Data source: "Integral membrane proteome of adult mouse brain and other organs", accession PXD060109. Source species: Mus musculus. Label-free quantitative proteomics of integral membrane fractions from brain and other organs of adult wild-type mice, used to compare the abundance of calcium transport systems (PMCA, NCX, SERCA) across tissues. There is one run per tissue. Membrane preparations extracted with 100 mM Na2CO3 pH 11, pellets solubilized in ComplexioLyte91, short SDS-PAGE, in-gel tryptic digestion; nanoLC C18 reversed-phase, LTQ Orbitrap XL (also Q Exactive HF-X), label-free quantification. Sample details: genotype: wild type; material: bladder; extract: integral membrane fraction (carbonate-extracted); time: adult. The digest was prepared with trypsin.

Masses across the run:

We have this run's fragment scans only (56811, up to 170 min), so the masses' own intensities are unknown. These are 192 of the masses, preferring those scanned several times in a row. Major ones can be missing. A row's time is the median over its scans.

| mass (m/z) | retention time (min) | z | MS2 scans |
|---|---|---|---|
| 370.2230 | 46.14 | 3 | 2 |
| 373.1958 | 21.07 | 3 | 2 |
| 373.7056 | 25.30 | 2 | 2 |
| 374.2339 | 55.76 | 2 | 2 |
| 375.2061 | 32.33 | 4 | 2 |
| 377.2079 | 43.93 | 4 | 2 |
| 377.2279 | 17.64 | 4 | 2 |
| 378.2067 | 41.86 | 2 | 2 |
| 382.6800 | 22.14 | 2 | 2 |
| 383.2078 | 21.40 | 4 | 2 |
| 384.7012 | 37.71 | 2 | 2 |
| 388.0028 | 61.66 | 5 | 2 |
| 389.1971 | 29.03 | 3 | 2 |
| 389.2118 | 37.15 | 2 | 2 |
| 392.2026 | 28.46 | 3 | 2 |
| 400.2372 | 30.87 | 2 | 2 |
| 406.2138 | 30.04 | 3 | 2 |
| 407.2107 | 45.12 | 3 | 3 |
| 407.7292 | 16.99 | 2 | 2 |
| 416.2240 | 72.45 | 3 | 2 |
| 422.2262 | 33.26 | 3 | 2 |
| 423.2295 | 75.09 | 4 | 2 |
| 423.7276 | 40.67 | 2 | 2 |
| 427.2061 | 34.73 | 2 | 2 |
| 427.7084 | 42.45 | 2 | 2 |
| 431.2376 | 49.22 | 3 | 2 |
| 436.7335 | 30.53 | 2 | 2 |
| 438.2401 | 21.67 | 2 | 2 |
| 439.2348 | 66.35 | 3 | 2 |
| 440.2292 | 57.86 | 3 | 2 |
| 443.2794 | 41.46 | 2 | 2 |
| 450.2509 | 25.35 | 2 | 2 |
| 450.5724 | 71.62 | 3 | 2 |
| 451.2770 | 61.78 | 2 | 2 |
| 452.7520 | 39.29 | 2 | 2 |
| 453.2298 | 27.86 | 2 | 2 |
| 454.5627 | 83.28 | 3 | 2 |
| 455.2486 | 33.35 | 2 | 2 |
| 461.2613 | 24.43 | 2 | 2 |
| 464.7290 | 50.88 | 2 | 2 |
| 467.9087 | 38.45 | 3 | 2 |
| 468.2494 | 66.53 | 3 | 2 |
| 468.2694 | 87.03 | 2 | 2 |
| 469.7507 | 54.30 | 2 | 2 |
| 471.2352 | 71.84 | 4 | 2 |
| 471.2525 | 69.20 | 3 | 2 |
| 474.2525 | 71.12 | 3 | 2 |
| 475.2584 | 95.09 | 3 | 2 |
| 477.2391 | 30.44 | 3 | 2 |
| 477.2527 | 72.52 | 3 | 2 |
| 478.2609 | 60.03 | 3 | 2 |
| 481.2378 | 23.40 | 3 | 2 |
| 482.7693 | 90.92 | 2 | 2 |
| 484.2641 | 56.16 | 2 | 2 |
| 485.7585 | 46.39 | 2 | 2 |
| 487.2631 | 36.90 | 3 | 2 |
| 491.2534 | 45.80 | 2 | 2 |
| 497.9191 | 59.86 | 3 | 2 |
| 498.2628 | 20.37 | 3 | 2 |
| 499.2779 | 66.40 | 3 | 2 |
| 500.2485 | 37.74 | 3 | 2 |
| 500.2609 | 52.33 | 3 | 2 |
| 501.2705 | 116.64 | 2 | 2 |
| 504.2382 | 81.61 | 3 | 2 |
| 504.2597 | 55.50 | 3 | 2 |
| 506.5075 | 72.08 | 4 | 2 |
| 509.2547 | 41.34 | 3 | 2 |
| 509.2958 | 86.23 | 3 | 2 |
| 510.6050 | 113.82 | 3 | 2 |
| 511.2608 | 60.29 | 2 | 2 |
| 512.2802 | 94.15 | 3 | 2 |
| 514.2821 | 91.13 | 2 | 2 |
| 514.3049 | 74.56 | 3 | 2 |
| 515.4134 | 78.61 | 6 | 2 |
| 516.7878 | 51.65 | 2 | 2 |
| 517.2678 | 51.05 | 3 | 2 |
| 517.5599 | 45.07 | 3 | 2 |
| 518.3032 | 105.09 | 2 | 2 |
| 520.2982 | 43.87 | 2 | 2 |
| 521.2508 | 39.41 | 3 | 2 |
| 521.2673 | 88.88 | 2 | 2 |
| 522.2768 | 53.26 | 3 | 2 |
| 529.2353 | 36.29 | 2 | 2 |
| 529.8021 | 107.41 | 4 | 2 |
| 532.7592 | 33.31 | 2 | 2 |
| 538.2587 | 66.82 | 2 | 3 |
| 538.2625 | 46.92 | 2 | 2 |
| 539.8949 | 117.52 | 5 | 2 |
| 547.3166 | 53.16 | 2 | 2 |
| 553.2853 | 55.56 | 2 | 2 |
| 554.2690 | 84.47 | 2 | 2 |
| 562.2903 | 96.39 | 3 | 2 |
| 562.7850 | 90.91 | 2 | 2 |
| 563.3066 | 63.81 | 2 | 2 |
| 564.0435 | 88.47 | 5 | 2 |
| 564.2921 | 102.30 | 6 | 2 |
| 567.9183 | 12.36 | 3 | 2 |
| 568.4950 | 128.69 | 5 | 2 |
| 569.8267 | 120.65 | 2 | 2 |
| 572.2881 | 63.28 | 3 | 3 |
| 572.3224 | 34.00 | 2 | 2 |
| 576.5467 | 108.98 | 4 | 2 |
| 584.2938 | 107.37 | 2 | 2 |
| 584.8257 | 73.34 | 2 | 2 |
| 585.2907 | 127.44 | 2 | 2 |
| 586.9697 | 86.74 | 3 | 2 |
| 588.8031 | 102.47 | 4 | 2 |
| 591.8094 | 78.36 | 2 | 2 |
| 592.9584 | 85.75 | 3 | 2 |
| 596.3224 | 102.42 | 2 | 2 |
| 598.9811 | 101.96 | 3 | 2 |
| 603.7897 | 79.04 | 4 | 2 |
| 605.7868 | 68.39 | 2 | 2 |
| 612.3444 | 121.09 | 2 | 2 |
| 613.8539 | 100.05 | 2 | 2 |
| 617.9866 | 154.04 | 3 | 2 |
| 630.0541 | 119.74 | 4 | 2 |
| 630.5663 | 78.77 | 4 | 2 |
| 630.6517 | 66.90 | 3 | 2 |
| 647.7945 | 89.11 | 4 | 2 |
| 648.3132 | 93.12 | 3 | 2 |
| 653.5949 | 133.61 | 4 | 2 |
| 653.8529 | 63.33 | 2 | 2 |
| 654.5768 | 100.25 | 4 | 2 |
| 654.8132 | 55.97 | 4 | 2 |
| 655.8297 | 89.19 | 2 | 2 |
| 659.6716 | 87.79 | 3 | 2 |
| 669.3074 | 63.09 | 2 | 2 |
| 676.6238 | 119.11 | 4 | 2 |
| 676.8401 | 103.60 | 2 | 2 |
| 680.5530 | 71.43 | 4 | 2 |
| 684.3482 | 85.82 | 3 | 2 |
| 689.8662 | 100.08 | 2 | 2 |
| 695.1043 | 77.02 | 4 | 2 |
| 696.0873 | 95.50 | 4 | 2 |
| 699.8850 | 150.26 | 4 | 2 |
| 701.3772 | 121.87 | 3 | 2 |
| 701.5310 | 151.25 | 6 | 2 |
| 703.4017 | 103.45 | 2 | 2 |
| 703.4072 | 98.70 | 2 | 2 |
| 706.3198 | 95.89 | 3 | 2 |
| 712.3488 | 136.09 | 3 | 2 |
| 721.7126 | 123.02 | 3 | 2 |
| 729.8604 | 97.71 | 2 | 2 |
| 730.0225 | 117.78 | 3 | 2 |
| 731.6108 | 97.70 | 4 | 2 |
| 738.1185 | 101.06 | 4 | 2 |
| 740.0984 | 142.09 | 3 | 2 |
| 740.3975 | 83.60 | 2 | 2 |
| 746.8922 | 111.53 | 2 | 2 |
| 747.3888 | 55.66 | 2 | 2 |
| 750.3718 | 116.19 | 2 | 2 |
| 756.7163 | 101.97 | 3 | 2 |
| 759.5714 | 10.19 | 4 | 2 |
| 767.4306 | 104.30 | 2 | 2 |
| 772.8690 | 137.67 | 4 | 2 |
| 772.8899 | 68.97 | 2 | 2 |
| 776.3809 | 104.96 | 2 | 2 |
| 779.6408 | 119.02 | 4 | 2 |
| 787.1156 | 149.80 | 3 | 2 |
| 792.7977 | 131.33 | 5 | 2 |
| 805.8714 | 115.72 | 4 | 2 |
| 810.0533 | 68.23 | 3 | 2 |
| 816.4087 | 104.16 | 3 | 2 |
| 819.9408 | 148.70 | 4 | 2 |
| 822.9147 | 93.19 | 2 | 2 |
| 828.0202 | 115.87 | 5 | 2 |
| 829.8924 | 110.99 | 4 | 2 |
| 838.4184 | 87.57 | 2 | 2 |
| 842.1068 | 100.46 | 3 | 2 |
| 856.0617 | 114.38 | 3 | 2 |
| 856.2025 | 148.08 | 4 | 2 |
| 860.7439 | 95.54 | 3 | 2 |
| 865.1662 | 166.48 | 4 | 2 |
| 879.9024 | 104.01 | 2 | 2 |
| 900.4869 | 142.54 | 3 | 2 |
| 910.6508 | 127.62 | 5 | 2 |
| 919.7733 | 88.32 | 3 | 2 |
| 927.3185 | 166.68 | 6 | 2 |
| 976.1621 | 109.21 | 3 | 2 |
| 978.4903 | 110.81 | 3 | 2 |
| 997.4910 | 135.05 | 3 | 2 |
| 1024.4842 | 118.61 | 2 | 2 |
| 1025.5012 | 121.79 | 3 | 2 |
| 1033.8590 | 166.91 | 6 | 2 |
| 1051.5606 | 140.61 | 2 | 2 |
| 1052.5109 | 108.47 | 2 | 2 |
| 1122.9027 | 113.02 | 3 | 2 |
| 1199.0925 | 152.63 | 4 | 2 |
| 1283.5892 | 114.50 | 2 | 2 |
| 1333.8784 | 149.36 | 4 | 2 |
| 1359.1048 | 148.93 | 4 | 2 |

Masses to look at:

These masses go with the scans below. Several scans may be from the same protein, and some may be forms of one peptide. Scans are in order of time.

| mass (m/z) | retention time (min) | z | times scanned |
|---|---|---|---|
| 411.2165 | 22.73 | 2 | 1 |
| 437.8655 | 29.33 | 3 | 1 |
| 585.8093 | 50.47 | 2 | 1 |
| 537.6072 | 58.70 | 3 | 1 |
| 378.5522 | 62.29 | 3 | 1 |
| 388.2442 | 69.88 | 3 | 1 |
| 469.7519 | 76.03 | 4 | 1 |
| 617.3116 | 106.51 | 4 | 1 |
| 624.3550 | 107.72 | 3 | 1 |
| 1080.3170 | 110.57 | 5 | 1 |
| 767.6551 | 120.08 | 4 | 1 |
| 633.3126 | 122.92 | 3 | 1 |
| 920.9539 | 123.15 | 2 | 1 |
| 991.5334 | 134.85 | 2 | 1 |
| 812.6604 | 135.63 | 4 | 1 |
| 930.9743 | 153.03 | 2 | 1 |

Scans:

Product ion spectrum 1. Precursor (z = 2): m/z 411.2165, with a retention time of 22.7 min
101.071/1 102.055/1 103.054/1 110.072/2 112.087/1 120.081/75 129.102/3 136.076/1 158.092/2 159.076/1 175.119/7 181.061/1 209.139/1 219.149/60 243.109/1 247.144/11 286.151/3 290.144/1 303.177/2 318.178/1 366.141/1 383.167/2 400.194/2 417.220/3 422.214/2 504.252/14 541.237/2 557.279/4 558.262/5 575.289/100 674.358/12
Peak labels: 101.071 [imm Q] | 112.087 [imm R-NH3] | 120.081 [imm F] | 158.092 [y1-NH3] | 159.076 [AS internal] | 175.119 [y1] | 219.149 [a2] | 243.109 [NQ internal] | 247.144 [b2] | 286.151 [y2-NH3] | 303.177 [y2] | 318.178 [b3] | 400.194 [y3-NH3] | 417.220 [y3] | 504.252 [y4] | 557.279 [y5-H2O] | 558.262 [y5-NH3] | 575.289 [y5] | 674.358 [y6]
Top candidate: FVASNQR 0.99

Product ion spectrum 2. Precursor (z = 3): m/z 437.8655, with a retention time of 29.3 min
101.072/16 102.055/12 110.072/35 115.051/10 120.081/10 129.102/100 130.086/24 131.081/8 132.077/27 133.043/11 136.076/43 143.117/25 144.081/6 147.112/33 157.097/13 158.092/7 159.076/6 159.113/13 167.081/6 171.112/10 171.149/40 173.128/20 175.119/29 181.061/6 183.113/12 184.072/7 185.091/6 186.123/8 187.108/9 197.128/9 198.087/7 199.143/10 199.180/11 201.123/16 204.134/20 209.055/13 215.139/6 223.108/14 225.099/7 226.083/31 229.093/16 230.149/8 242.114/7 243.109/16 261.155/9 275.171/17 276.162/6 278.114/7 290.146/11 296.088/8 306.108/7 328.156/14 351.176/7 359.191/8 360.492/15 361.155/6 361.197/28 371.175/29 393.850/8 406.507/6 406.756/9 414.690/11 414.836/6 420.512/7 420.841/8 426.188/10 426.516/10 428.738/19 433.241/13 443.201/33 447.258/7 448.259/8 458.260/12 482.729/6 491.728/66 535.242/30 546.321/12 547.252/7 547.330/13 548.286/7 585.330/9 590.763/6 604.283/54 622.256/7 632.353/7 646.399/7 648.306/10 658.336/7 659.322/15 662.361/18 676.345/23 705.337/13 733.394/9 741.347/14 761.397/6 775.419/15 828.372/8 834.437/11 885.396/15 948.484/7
Peak labels: 101.072 [imm Q] | 102.055 [imm E] | 110.072 [imm H] | 158.092 [y1-NH3] | 175.119 [y1] | 225.099 [b2-H2O] | 226.083 [b2-NH3] | 242.114 [SPG internal] | 243.109 [b2] | 328.156 [y9(3+)] | 361.197 [y2] | 371.175 [y6(2+)] | 414.690 [y7(2+)] | 443.201 [y8(2+)] | 491.728 [y9(2+)] | 535.242 [y10(2+)] | 590.763 [y11-NH3(2+)] | 604.283 [y5] | 741.347 [y6] | 828.372 [y7] | 885.396 [y8]
Top candidate: NQSPGSHGGEWR 0.99
Another precursor seems to contribute: TKEVVC[Carbamidomethyl]THC[Carbamidomethyl]PTGTAGK/4 at m/z 437.21, with 147.112 [y1] | 204.134 [y2] | 230.149 [b2] | 275.171 [y3] | 359.191 [b3] | 433.241 [y5] | 458.260 [b4]

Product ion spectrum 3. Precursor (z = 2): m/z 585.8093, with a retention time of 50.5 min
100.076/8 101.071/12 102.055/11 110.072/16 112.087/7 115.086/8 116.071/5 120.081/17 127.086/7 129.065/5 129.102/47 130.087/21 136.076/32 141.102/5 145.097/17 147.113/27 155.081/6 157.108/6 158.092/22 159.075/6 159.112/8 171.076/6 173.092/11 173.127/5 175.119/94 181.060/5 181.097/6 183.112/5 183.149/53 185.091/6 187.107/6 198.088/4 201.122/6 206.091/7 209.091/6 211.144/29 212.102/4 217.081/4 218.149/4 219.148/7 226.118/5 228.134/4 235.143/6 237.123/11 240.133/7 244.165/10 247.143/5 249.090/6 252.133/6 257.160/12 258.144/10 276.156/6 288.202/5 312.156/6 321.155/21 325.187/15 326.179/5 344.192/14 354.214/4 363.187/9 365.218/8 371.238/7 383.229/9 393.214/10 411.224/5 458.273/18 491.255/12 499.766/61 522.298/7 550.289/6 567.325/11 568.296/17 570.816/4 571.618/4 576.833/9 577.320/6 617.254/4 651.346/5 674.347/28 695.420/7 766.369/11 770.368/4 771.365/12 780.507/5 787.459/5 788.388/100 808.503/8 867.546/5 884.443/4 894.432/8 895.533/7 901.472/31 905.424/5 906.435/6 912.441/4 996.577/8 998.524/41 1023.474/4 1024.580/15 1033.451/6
Peak labels: 102.055 [imm E] | 112.087 [imm R-NH3] | 145.097 [a2] | 155.081 [b2-H2O] | 157.108 [y1-H2O] | 158.092 [y1-NH3] | 173.092 [b2] | 175.119 [y1] | 183.149 [PL-CO internal] | 185.091 [SP internal] | 211.144 [PL internal] | 217.081 [SE internal] | 252.133 [b3-H2O] | 257.160 [y2-NH3] | 325.187 [PLN internal] | 354.214 [y3-NH3] | 365.218 [b4-H2O] | 371.238 [y3] | 383.229 [b4] | 458.273 [y4] | 491.255 [y9-NH3(2+)] | 499.766 [y9(2+)] | 550.289 [y10(2+)] | 674.347 [y6] | 771.365 [y7-NH3] | 788.388 [y7] | 884.443 [y8-NH3] | 901.472 [y8] | 998.524 [y9]
Top candidate: ATPLNSESPVR 0.99
Another precursor seems to contribute: LNRPLTLSEK/2 at m/z 585.84, with 147.113 [y1] | 228.134 [b2] | 276.156 [y2] | 363.187 [y3] | 577.320 [y5] | 695.420 [b6] | 787.459 [y7] | 808.503 [b7] | 895.533 [b8] | 1024.580 [b9]

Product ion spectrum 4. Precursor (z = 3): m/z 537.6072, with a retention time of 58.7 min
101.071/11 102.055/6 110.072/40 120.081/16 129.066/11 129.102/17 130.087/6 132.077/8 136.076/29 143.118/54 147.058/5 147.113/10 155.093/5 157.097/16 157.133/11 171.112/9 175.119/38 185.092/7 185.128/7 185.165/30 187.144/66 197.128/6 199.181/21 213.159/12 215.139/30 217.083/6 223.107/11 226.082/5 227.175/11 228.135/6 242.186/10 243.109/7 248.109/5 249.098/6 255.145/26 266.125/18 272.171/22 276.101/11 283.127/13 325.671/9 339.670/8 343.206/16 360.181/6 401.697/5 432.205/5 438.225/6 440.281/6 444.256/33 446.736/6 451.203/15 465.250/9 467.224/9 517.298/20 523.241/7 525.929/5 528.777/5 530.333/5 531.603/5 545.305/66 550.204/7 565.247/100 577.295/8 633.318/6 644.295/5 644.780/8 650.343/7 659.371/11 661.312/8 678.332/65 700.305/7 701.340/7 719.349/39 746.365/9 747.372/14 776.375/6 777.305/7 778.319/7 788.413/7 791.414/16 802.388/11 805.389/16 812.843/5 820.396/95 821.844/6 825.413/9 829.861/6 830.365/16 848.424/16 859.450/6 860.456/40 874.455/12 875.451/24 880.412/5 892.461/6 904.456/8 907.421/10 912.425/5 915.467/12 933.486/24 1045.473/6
Peak labels: none
Top candidate: not identified

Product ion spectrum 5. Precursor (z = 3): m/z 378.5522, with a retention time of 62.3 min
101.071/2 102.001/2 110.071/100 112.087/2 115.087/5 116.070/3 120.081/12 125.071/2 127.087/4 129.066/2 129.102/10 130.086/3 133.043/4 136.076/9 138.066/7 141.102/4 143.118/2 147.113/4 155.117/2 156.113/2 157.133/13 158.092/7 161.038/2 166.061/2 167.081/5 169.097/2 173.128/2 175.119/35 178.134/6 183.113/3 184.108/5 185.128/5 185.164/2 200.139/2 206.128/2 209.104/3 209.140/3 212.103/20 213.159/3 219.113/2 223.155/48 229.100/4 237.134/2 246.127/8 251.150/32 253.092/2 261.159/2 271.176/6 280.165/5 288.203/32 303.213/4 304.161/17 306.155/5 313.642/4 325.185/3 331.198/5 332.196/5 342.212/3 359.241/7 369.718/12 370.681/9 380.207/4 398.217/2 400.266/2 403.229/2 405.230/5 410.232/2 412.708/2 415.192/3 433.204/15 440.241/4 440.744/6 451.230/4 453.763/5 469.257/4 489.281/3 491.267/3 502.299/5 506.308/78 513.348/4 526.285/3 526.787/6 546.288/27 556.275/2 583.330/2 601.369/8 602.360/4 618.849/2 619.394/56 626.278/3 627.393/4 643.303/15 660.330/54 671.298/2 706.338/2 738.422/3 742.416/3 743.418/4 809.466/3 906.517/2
Peak labels: 101.071 [imm Q] | 112.087 [imm R-NH3] | 158.092 [y1-NH3] | 175.119 [y1] | 200.139 [a2] | 271.176 [a3] | 369.718 [y7(2+)] | 453.763 [y9(2+)] | 738.422 [y7] | 906.517 [y9]
Top candidate: VQAPPNVVGPR 0.40; or something unlisted 0.60

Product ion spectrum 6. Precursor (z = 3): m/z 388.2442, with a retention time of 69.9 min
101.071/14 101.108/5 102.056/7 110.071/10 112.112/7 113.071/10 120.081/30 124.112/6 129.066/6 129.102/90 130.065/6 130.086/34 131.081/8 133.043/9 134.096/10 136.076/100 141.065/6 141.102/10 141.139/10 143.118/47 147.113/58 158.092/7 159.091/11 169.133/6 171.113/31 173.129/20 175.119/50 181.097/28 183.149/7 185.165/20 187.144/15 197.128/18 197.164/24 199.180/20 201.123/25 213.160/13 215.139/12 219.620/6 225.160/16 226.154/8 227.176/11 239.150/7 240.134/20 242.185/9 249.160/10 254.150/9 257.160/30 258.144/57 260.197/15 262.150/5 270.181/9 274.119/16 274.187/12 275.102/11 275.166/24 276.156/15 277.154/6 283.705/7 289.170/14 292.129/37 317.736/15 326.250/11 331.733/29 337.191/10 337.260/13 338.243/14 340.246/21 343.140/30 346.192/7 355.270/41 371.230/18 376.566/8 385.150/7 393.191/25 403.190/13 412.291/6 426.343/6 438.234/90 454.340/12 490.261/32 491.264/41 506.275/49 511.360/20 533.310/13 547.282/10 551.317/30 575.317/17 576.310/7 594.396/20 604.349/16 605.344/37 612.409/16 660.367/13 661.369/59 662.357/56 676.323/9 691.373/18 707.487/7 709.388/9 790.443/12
Peak labels: 101.071 [imm Q] | 101.108 [a1] | 129.102 [y1-H2O] | 130.086 [y1-NH3] | 136.076 [imm Y] | 147.113 [y1] | 169.133 [b3-H2O(2+)] | 219.620 [y3(2+)] | 225.160 [b2-NH3] | 242.185 [b2] | 257.160 [y2-H2O] | 258.144 [y2-NH3] | 270.181 [LVG internal] | 337.260 [b3-H2O] | 338.243 [b3-NH3] | 346.192 [y6-H2O(2+)] | 355.270 [b3] | 371.230 [LVGT internal] | 426.343 [a4] | 438.234 [y3] | 454.340 [b4] | 511.360 [b5] | 533.310 [y4-H2O] | 551.317 [y4] | 594.396 [b6-H2O] | 612.409 [b6] | 691.373 [y6-H2O] | 707.487 [b7-H2O] | 709.388 [y6] | 790.443 [y7-H2O]
Top candidate: KLLVGTLYQK 0.99

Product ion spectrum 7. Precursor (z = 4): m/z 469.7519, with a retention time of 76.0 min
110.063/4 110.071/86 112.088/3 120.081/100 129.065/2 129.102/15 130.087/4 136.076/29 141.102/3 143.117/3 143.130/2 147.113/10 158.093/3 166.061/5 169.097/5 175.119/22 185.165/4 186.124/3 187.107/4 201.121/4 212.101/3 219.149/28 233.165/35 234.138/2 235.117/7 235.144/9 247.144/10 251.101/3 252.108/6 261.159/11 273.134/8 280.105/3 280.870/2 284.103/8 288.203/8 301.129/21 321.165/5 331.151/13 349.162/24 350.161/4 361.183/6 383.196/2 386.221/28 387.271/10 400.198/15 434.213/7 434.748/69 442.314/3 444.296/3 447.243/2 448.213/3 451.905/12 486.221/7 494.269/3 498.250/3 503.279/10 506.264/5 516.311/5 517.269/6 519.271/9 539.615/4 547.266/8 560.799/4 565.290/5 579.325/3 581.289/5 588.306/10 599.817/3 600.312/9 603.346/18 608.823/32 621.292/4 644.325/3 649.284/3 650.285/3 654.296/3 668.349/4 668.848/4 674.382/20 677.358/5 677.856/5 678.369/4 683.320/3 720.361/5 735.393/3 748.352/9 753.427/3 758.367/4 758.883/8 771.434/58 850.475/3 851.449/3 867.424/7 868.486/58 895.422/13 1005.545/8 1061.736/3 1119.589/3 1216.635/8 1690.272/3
Peak labels: 110.071 [imm H] | 112.088 [imm R-NH3] | 120.081 [imm F] | 136.076 [imm Y] | 141.102 [PA-CO internal] | 158.093 [y1-NH3] | 169.097 [PA internal] | 175.119 [y1] | 212.101 [PN internal] | 219.149 [FV-CO internal] | 233.165 [a2] | 235.117 [HP internal] | 247.144 [FV internal] | 252.108 [NH internal] | 261.159 [b2] | 273.134 [YH-CO internal] | 288.203 [y2] | 301.129 [YH internal] | 349.162 [HPN internal] | 386.221 [y7(2+)] | 387.271 [y3] | 400.198 [VYH internal] | 434.748 [y8(2+)] | 451.905 [y12(3+)] | 486.221 [HPNH internal] | 494.269 [y9-H2O(2+)] | 503.279 [y9(2+)] | 506.264 [y13(3+)] | 516.311 [y4] | 547.266 [FVYH internal] | 581.289 [PPASEV internal] | 588.306 [y15(3+)] | 599.817 [y11-H2O(2+)] | 600.312 [y11-NH3(2+)] | 603.346 [y5] | 608.823 [y11(2+)] | 668.349 [y12-H2O(2+)] | 668.848 [y12-NH3(2+)] | 674.382 [y6] | 677.358 [y12(2+)] | 677.856 [y12(2+) isotope] | 753.427 [y7-H2O] | 758.883 [y13(2+)] | 771.434 [y7] | 850.475 [y8-H2O] | 868.486 [y8] | 1005.545 [y9] | 1119.589 [y10] | 1216.635 [y11]
Top candidate: LFVYHPNHPPASEVLR 0.99

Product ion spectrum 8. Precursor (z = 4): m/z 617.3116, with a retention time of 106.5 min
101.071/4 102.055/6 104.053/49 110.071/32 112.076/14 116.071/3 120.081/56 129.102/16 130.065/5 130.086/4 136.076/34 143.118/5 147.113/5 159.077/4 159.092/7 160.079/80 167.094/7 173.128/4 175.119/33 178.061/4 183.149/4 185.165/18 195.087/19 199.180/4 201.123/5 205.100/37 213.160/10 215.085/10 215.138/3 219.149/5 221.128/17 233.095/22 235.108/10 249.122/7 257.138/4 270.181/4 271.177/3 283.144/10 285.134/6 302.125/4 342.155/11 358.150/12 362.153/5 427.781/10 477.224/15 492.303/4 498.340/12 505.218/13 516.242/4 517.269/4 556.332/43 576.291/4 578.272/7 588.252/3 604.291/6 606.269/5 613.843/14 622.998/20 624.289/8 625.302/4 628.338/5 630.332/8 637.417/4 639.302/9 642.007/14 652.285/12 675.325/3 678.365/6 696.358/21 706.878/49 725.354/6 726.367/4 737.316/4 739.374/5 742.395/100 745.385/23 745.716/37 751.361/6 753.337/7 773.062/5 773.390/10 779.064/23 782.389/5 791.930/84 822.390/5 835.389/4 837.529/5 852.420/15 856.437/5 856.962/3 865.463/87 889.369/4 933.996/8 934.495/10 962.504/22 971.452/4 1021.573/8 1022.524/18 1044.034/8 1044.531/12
Peak labels: 101.071 [imm Q] | 102.055 [imm E] | 104.053 [imm M] | 110.071 [imm H] | 120.081 [imm F] | 136.076 [imm Y] | 167.094 [GH-CO internal] | 173.128 [SI-CO internal] | 175.119 [y1] | 195.087 [GH internal] | 201.123 [SI internal] | 205.100 [a2] | 215.085 [b2-H2O] | 221.128 [TF-CO internal] | 233.095 [b2] | 249.122 [TF internal] | 257.138 [HF-CO internal] | 271.177 [y2-NH3] | 285.134 [HF internal] | 342.155 [GHF internal] | 358.150 [YGH internal] | 362.153 [b3-H2O] | 427.781 [y7(2+)] | 492.303 [y8(2+)] | 498.340 [y4] | 505.218 [FYGH internal] | 556.332 [y9(2+)] | 613.843 [y10(2+)] | 622.998 [y16(3+)] | 637.417 [y5-NH3] | 642.007 [y17(3+)] | 678.365 [y11(2+)] | 696.358 [y18(3+)] | 706.878 [y12(2+)] | 742.395 [y13(2+)] | 745.385 [y19(3+)] | 745.716 [y19(3+) isotope] | 779.064 [y20(3+)] | 791.930 [y14(2+)] | 837.529 [y7-NH3] | 865.463 [y15(2+)] | 933.996 [y16(2+)] | 934.495 [y16(2+) isotope] | 962.504 [y17(2+)] | 1044.034 [y18(2+)] | 1044.531 [y18(2+) isotope]
Top candidate: MTFYGHFVAGEDQESIRPLIR 0.99

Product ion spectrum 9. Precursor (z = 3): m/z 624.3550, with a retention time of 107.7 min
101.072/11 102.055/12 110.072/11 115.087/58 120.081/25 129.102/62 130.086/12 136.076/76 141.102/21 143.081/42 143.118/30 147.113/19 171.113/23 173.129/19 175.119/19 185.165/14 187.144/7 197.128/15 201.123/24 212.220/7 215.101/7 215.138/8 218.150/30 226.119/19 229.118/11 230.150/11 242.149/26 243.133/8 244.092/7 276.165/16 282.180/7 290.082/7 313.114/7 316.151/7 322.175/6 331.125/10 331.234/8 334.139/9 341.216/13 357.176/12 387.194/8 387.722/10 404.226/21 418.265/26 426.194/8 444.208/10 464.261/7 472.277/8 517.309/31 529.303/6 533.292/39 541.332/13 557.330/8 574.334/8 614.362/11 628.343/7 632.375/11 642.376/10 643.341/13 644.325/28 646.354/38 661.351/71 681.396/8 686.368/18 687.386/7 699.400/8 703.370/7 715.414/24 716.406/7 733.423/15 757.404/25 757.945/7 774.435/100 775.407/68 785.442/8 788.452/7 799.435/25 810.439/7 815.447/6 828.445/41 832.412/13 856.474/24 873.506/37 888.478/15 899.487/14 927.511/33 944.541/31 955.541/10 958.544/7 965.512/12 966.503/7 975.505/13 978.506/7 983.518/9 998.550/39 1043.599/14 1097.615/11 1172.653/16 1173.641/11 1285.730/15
Peak labels: 101.072 [imm Q] | 102.055 [imm E] | 115.087 [a2] | 129.102 [y1-H2O] | 130.086 [y1-NH3] | 143.081 [b2] | 143.118 [AV-CO internal] | 147.113 [y1] | 171.113 [AV internal] | 201.123 [y2-NH3] | 215.101 [VD internal] | 215.138 [LE-CO internal] | 218.150 [y2] | 229.118 [EV internal] | 230.150 [TK internal] | 242.149 [b3] | 243.133 [LE internal] | 244.092 [QD internal] | 313.114 [QDS-H2O internal] | 316.151 [VDT internal] | 322.175 [y6-H2O(2+)] | 331.125 [QDS internal] | 331.234 [y3] | 341.216 [VLQ internal] | 357.176 [b4] | 387.722 [y7(2+)] | 418.265 [y4] | 444.208 [LQDS internal] | 464.261 [b9(2+)] | 472.277 [TKLE internal] | 533.292 [y5] | 643.341 [y6-H2O] | 644.325 [y6-NH3] | 661.351 [y6] | 681.396 [b7-H2O] | 699.400 [b7] | 757.404 [y7-NH3] | 757.945 [y14(2+)] | 774.435 [y7] | 810.439 [b8-H2O] | 828.445 [b8] | 856.474 [y8-NH3] | 873.506 [y8] | 927.511 [b9] | 944.541 [y9] | 998.550 [b10] | 1043.599 [y10] | 1097.615 [b11] | 1172.653 [y11] | 1285.730 [y12]
Top candidate: AAVDTKLEVAVLQDSIAK 0.99

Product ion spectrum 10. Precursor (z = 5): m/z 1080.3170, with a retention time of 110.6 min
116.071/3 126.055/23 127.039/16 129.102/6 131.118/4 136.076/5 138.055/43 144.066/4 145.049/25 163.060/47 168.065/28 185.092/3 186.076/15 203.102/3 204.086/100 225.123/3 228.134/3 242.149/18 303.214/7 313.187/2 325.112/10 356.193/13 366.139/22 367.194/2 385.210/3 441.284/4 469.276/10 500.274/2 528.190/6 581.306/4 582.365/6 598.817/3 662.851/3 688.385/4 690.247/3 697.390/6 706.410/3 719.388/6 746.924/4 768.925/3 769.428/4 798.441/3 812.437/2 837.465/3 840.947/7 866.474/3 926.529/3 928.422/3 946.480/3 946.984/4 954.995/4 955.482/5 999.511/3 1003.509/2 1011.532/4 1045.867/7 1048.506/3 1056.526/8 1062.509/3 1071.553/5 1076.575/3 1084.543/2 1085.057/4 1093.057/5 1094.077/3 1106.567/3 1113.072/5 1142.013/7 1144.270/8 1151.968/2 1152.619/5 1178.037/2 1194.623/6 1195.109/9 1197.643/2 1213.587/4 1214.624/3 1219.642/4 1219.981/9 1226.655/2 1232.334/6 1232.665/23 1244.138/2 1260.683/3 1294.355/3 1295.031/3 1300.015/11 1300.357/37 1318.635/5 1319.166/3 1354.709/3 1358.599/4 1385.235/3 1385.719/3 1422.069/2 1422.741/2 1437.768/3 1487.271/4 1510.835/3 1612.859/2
Peak labels: 129.102 [y1-H2O] | 136.076 [imm Y] | 138.055 [HexNAc fragment] | 144.066 [HexNAc fragment] | 168.065 [HexNAc-2H2O] | 185.092 [PS internal] | 186.076 [HexNAc-H2O] | 203.102 [TT internal] | 204.086 [HexNAc] | 225.123 [b2-NH3] | 228.134 [NI internal] | 242.149 [b2] | 303.214 [y2] | 313.187 [KPS internal] | 356.193 [b3] | 366.139 [HexHexNAc] | 385.210 [PSVT internal] | 441.284 [a4] | 469.276 [b4] | 528.190 [Hex2HexNAc] | 581.306 [y4] | 582.365 [b5] | 598.817 [y11(2+)] | 662.851 [y12(2+)] | 697.390 [b13-H2O(2+)] | 719.388 [y13(2+)] | 746.924 [b14-H2O(2+)] | 768.925 [y14(2+)] | 769.428 [y14(2+) isotope] | 798.441 [b7] | 812.437 [y15(2+)] | 837.465 [b15(2+)] | 840.947 [y16(2+)] | 866.474 [y7] | 926.529 [b8] | 946.480 [y18-NH3(2+)] | 946.984 [y18-NH3(2+) isotope] | 954.995 [y18(2+)] | 1011.532 [y19(2+)] | 1071.553 [b20-NH3(2+)] | 1084.543 [y20-NH3(2+)] | 1093.057 [y20(2+)] | 1194.623 [y33(3+)] | 1232.334 [Y0(3+)] | 1232.665 [Y0(3+) isotope] | 1300.015 [Y1(3+)] | 1300.357 [Y1(3+) isotope] | 1385.235 [y26(2+)] | 1437.768 [y13] | 1510.835 [b14]
Top candidate: IQNILSEKPSVTTVYINN[Glycan:HexNAc2Hex8]GSVLQGSSVATIYDRK 0.90

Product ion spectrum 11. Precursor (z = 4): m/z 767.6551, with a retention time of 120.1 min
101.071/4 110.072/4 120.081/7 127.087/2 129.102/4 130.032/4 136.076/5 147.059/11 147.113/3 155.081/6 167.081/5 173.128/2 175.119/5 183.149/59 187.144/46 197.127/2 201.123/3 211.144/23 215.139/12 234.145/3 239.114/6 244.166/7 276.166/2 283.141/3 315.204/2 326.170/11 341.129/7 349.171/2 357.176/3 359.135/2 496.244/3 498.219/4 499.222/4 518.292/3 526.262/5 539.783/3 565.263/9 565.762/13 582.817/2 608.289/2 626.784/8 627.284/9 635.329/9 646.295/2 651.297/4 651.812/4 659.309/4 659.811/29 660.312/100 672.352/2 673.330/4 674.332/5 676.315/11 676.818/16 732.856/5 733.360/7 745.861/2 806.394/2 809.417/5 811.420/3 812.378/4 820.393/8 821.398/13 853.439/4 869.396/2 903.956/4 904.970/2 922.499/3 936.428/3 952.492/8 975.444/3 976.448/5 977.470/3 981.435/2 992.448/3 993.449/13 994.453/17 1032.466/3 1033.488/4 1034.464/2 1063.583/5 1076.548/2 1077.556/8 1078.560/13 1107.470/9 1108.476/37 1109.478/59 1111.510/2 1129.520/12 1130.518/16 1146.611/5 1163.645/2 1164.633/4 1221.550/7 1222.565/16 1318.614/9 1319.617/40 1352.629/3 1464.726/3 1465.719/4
Peak labels: 101.071 [imm Q] | 110.072 [imm H] | 129.102 [y1-H2O] | 147.113 [y1] | 173.128 [a2] | 201.123 [b2] | 244.166 [y2] | 315.204 [y3] | 518.292 [y9(2+)] | 582.817 [b11(2+)] | 635.329 [y17(3+)] | 672.352 [y6] | 809.417 [y7] | 811.420 [y14(2+)] | 853.439 [b8] | 903.956 [y16(2+)] | 922.499 [y8] | 952.492 [y17(2+)] | 1063.583 [b10] | 1146.611 [b11-H2O] | 1163.645 [y10] | 1164.633 [b11]
Top candidate: LSLSLHDSPLTPGQSEEIQLLHEEVAPK 0.90
Another precursor seems to contribute: TIPIDGDFFSYTR/2 at m/z 766.38, with 175.119 [y1] | 215.139 [b2] | 276.166 [y2] | 526.262 [y4] | 673.330 [y5] | 992.448 [y8] | 1107.470 [y9]

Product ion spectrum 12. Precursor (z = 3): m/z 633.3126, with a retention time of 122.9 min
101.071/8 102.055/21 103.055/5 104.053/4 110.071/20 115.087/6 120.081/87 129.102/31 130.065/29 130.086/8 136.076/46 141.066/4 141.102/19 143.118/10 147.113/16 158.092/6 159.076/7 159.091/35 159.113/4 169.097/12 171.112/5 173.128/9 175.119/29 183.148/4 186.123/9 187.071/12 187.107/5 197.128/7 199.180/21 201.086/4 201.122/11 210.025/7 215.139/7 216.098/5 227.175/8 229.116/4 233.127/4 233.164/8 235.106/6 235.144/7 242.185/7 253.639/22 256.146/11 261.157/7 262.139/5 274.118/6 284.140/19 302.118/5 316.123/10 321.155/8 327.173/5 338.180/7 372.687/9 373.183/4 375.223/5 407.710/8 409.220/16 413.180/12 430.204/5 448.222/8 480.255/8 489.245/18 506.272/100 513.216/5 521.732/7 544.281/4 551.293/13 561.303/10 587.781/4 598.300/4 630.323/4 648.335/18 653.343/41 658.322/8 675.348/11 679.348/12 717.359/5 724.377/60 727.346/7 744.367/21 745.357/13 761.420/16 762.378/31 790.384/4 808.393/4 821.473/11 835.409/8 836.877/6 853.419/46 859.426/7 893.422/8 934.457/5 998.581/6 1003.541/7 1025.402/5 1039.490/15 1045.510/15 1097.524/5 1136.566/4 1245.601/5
Peak labels: 102.055 [imm E] | 120.081 [imm F] | 136.076 [imm Y] | 141.102 [PA-CO internal] | 158.092 [y1-NH3] | 159.091 [imm W] | 169.097 [PA internal] | 175.119 [y1] | 186.123 [b1] | 201.086 [EA internal] | 201.122 [DL-CO internal] | 216.098 [b3-NH3(2+)] | 229.116 [DL internal] | 235.106 [AY internal] | 253.639 [y4(2+)] | 256.146 [PW-CO internal] | 284.140 [PW internal] | 321.155 [y2-NH3] | 327.173 [y5(2+)] | 338.180 [y2] | 372.687 [b6-H2O(2+)] | 373.183 [b6-NH3(2+)] | 409.220 [y3] | 413.180 [PWE internal] | 430.204 [b3-H2O] | 448.222 [b3] | 489.245 [y4-NH3] | 506.272 [y4] | 544.281 [b4-NH3] | 561.303 [b4] | 587.781 [b9(2+)] | 653.343 [y5] | 658.322 [b5-NH3] | 675.348 [b5] | 724.377 [y6] | 744.367 [b6-H2O] | 745.357 [b12(2+)] | 762.378 [b6] | 835.409 [y7-H2O] | 853.419 [y7] | 859.426 [b7] | 1039.490 [y8] | 1045.510 [b8] | 1136.566 [y9] | 1245.601 [b10]
Top candidate: [Carbamidomethyl]-KFDLNSPWEAFPAYR 0.40; or K[Carbamidomethyl]FDLNSPWEAFPAYR 0.35; or KFD[Carbamidomethyl]LNSPWEAFPAYR 0.15
The peaks do not settle the modification site.

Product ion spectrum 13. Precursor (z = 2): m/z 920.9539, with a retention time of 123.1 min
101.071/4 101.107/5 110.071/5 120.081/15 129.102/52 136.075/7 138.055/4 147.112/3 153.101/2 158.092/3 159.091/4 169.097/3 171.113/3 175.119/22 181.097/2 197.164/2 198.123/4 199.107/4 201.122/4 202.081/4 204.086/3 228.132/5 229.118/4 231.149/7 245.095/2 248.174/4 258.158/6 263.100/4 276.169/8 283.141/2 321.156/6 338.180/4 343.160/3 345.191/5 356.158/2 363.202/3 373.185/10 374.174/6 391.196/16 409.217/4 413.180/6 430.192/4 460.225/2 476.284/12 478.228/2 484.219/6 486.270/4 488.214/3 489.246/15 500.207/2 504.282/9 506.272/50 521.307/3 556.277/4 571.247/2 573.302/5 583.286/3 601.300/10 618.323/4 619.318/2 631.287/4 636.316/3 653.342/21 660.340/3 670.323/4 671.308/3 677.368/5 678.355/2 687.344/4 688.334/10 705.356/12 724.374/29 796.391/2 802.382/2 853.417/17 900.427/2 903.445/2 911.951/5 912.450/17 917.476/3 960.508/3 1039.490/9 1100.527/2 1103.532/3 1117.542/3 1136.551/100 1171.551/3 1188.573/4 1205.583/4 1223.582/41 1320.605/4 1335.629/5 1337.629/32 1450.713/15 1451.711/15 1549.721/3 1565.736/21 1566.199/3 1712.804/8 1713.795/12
Peak labels: 101.107 [a1] | 120.081 [imm F] | 136.075 [imm Y] | 158.092 [y1-NH3] | 159.091 [imm W] | 169.097 [PA internal] | 175.119 [y1] | 201.122 [DL-CO internal] | 202.081 [NS internal] | 228.132 [LN internal] | 229.118 [DL internal] | 248.174 [a2] | 258.158 [b2-H2O] | 263.100 [FD internal] | 276.169 [b2] | 321.156 [y2-NH3] | 338.180 [y2] | 343.160 [DLN internal] | 363.202 [a3] | 373.185 [b3-H2O] | 374.174 [b3-NH3] | 391.196 [b3] | 409.217 [y3] | 413.180 [PWE internal] | 430.192 [DLNS internal] | 476.284 [a4] | 484.219 [PWEA internal] | 486.270 [b4-H2O] | 489.246 [y4-NH3] | 504.282 [b4] | 506.272 [y4] | 601.300 [b5-NH3] | 618.323 [b5] | 631.287 [PWEAF internal] | 636.316 [y5-NH3] | 653.342 [y5] | 687.344 [b6-H2O] | 688.334 [b6-NH3] | 705.356 [b6] | 724.374 [y6] | 853.417 [y7] | 911.951 [parent-H2O(2+)] | 912.450 [parent-NH3(2+)] | 1039.490 [y8] | 1117.542 [b9] | 1136.551 [y9] | 1171.551 [b10-NH3] | 1188.573 [b10] | 1205.583 [y10-H2O] | 1223.582 [y10] | 1320.605 [y11-NH3] | 1335.629 [b11] | 1337.629 [y11] | 1450.713 [y12] | 1451.711 [y12 isotope] | 1565.736 [y13] | 1712.804 [y14] | 1713.795 [y14 isotope]
Top candidate: KFDLNSPWEAFPAYR 0.99

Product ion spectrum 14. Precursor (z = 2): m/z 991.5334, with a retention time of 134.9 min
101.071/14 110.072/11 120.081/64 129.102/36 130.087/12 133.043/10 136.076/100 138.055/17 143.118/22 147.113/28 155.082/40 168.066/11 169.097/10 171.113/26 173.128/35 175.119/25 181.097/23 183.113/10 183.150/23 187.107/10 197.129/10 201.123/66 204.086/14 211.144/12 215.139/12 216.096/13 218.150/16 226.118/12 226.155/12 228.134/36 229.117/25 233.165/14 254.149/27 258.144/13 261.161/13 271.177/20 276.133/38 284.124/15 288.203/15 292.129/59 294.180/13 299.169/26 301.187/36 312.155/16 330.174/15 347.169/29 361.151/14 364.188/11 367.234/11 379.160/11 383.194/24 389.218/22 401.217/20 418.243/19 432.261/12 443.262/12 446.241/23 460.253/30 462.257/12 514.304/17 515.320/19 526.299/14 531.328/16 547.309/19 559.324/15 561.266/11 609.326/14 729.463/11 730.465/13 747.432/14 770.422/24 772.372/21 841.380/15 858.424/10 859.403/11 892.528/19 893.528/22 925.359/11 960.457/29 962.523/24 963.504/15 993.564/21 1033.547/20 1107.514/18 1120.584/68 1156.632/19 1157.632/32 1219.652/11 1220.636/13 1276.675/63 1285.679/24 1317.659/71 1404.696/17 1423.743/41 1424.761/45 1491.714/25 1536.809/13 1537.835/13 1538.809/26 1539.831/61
Peak labels: 101.071 [imm Q] | 120.081 [imm F] | 129.102 [y1-H2O] | 130.087 [y1-NH3] | 143.118 [a2] | 147.113 [y1] | 171.113 [b2] | 201.123 [y2-NH3] | 218.150 [y2] | 228.134 [b3] | 258.144 [VSA internal] | 271.177 [a4] | 276.133 [GAF internal] | 299.169 [b4] | 389.218 [GAFL internal] | 418.243 [a5] | 446.241 [b5] | 531.328 [a6] | 547.309 [y5] | 559.324 [b6] | 747.432 [y7] | 962.523 [y9] | 1033.547 [y10] | 1120.584 [y11] | 1219.652 [y12] | 1276.675 [y13] | 1423.743 [y14] | 1536.809 [b16]
Top candidate: AVGAFLFGVSASQSLTDIAK 0.99
Another precursor seems to contribute: EVTSDSGSIVVSGLTPGVEYTYTIQVLR/3 at m/z 990.85, with 175.119 [y1] | 229.117 [b2] | 288.203 [y2] | 729.463 [y6] | 892.528 [y7] | 1156.632 [y9] | 1285.679 [y10]

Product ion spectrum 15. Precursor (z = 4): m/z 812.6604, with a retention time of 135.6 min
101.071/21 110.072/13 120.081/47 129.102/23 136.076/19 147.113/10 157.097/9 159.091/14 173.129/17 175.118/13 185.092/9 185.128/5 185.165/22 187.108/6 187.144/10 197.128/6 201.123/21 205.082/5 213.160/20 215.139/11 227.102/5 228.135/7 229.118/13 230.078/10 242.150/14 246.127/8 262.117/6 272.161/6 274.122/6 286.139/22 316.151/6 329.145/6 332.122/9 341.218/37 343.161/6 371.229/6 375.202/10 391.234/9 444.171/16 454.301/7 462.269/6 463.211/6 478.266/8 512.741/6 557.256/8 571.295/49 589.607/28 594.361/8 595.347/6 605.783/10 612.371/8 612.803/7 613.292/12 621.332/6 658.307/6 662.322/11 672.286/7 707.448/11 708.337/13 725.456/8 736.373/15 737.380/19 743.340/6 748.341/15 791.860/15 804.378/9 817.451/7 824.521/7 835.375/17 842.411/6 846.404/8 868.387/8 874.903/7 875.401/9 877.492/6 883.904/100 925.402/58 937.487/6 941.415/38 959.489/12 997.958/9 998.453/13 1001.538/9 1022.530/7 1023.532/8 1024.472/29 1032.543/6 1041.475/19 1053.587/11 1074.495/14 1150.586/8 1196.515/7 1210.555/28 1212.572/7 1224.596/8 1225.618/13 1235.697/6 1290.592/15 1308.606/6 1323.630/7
Peak labels: 101.071 [imm Q] | 110.072 [imm H] | 129.102 [VG-CO internal] | 157.097 [VG internal] | 159.091 [imm W] | 173.129 [LS-CO internal] | 175.118 [y1] | 185.092 [PS internal] | 185.165 [a2] | 187.144 [TL-CO internal] | 197.128 [TL-H2O internal] | 201.123 [LS internal] | 213.160 [b2] | 215.139 [TL internal] | 228.135 [NL internal] | 229.118 [ID internal] | 230.078 [DN internal] | 242.150 [LQ internal] | 272.161 [LGT internal] | 286.139 [GDI internal] | 316.151 [SID internal] | 329.145 [VDN internal] | 341.218 [b3] | 343.161 [DNL internal] | 371.229 [GTLV internal] | 444.171 [PSSGD internal] | 454.301 [b4] | 463.211 [y8(2+)] | 512.741 [y9(2+)] | 557.256 [y15(3+)] | 571.295 [y5] | 589.607 [y16(3+)] | 594.361 [b6-H2O] | 595.347 [b6-NH3] | 605.783 [y10(2+)] | 612.371 [b6] | 662.322 [y11(2+)] | 707.448 [b7-H2O] | 725.456 [b7] | 748.341 [y13(2+)] | 791.860 [y14(2+)] | 824.521 [b8] | 835.375 [y15(2+)] | 868.387 [y7] | 874.903 [y16-H2O(2+)] | 875.401 [y16-NH3(2+)] | 883.904 [y16(2+)] | 925.402 [y8] | 941.415 [y17(2+)] | 997.958 [y18(2+)] | 998.453 [y18(2+) isotope] | 1024.472 [y9] | 1041.475 [y19(2+)] | 1053.587 [b10] | 1210.555 [y10] | 1235.697 [b12-H2O] | 1323.630 [y11]
Top candidate: VLQLGTLVDNLSIDPSSGDIWVGC[Carbamidomethyl]HPNGQR 0.99

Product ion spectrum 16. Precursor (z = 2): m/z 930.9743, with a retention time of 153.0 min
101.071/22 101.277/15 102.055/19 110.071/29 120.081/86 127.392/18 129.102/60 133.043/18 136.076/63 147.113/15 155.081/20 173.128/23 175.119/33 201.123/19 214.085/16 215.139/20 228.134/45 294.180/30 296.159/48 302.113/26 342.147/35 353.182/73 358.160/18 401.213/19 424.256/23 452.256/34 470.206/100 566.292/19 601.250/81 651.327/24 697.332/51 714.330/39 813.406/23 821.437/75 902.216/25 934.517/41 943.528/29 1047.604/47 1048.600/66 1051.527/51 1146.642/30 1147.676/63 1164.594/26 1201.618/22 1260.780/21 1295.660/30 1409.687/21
Peak labels: 101.071 [imm Q] | 102.055 [imm E] | 120.081 [imm F] | 129.102 [y1-H2O] | 147.113 [y1] | 155.081 [a2] | 294.180 [y2] | 296.159 [b3] | 353.182 [b4] | 358.160 [LED internal] | 424.256 [a5] | 452.256 [b5] | 566.292 [b6] | 651.327 [y5] | 697.332 [b7] | 1051.527 [y9] | 1164.594 [y10] | 1295.660 [y11] | 1409.687 [y12]
Top candidate: [Gln->pyro-Glu]-QALGVNMLSEALEDLFK 0.99

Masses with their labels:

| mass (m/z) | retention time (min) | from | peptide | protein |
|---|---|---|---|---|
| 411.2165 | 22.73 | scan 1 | FVASNQR | Cd47 |
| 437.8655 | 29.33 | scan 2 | NQSPGSHGGEWR | Stbd1 |
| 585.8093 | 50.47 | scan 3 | ATPLNSESPVR | C2cd2 |
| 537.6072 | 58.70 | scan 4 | unlabelled | - |
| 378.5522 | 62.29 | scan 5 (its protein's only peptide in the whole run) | VQAPPNVVGPR (only a guess) | Hmcn2, if the peptide is right (rests on one peptide) |
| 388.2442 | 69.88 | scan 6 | KLLVGTLYQK | Pon2 |
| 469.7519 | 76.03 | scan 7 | LFVYHPNHPPASEVLR | Pon2 |
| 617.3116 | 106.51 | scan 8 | MTFYGHFVAGEDQESIRPLIR | Prodh |
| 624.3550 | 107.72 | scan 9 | AAVDTKLEVAVLQDSIAK | Prodh |
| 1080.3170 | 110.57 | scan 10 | IQNILSEKPSVTTVYINN[Glycan:HexNAc2Hex8]GSVLQGSSVATIYDRK | Pon2 |
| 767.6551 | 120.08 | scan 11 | LSLSLHDSPLTPGQSEEIQLLHEEVAPK | P2rx7 |
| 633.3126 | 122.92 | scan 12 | [Carbamidomethyl]-KFDLNSPWEAFPAYR (site uncertain) | Ndufs3 |
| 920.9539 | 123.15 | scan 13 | KFDLNSPWEAFPAYR | Ndufs3 |
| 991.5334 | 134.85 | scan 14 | AVGAFLFGVSASQSLTDIAK | Plpp1 |
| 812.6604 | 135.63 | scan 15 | VLQLGTLVDNLSIDPSSGDIWVGC[Carbamidomethyl]HPNGQR | Pon2 |
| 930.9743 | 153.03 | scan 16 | [Gln->pyro-Glu]-QALGVNMLSEALEDLFK | C2cd2 |

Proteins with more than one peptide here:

- Scans 3 and 16: 2 peptides of C2 domain-containing protein 2 (C2cd2, E9Q3C1). These scans cover residues 197-213 and 429-439 of its 696 residues.
- Scans 6, 7, 10 and 15: 4 peptides of Serum paraoxonase/arylesterase 2 (Pon2, Q62086). These scans cover residues 260-348 of its 354 residues.
- Scans 8 and 9: 2 peptides of Proline dehydrogenase 1, mitochondrial (Prodh, Q9WU79). These scans cover residues 110-130 and 270-287 of its 599 residues.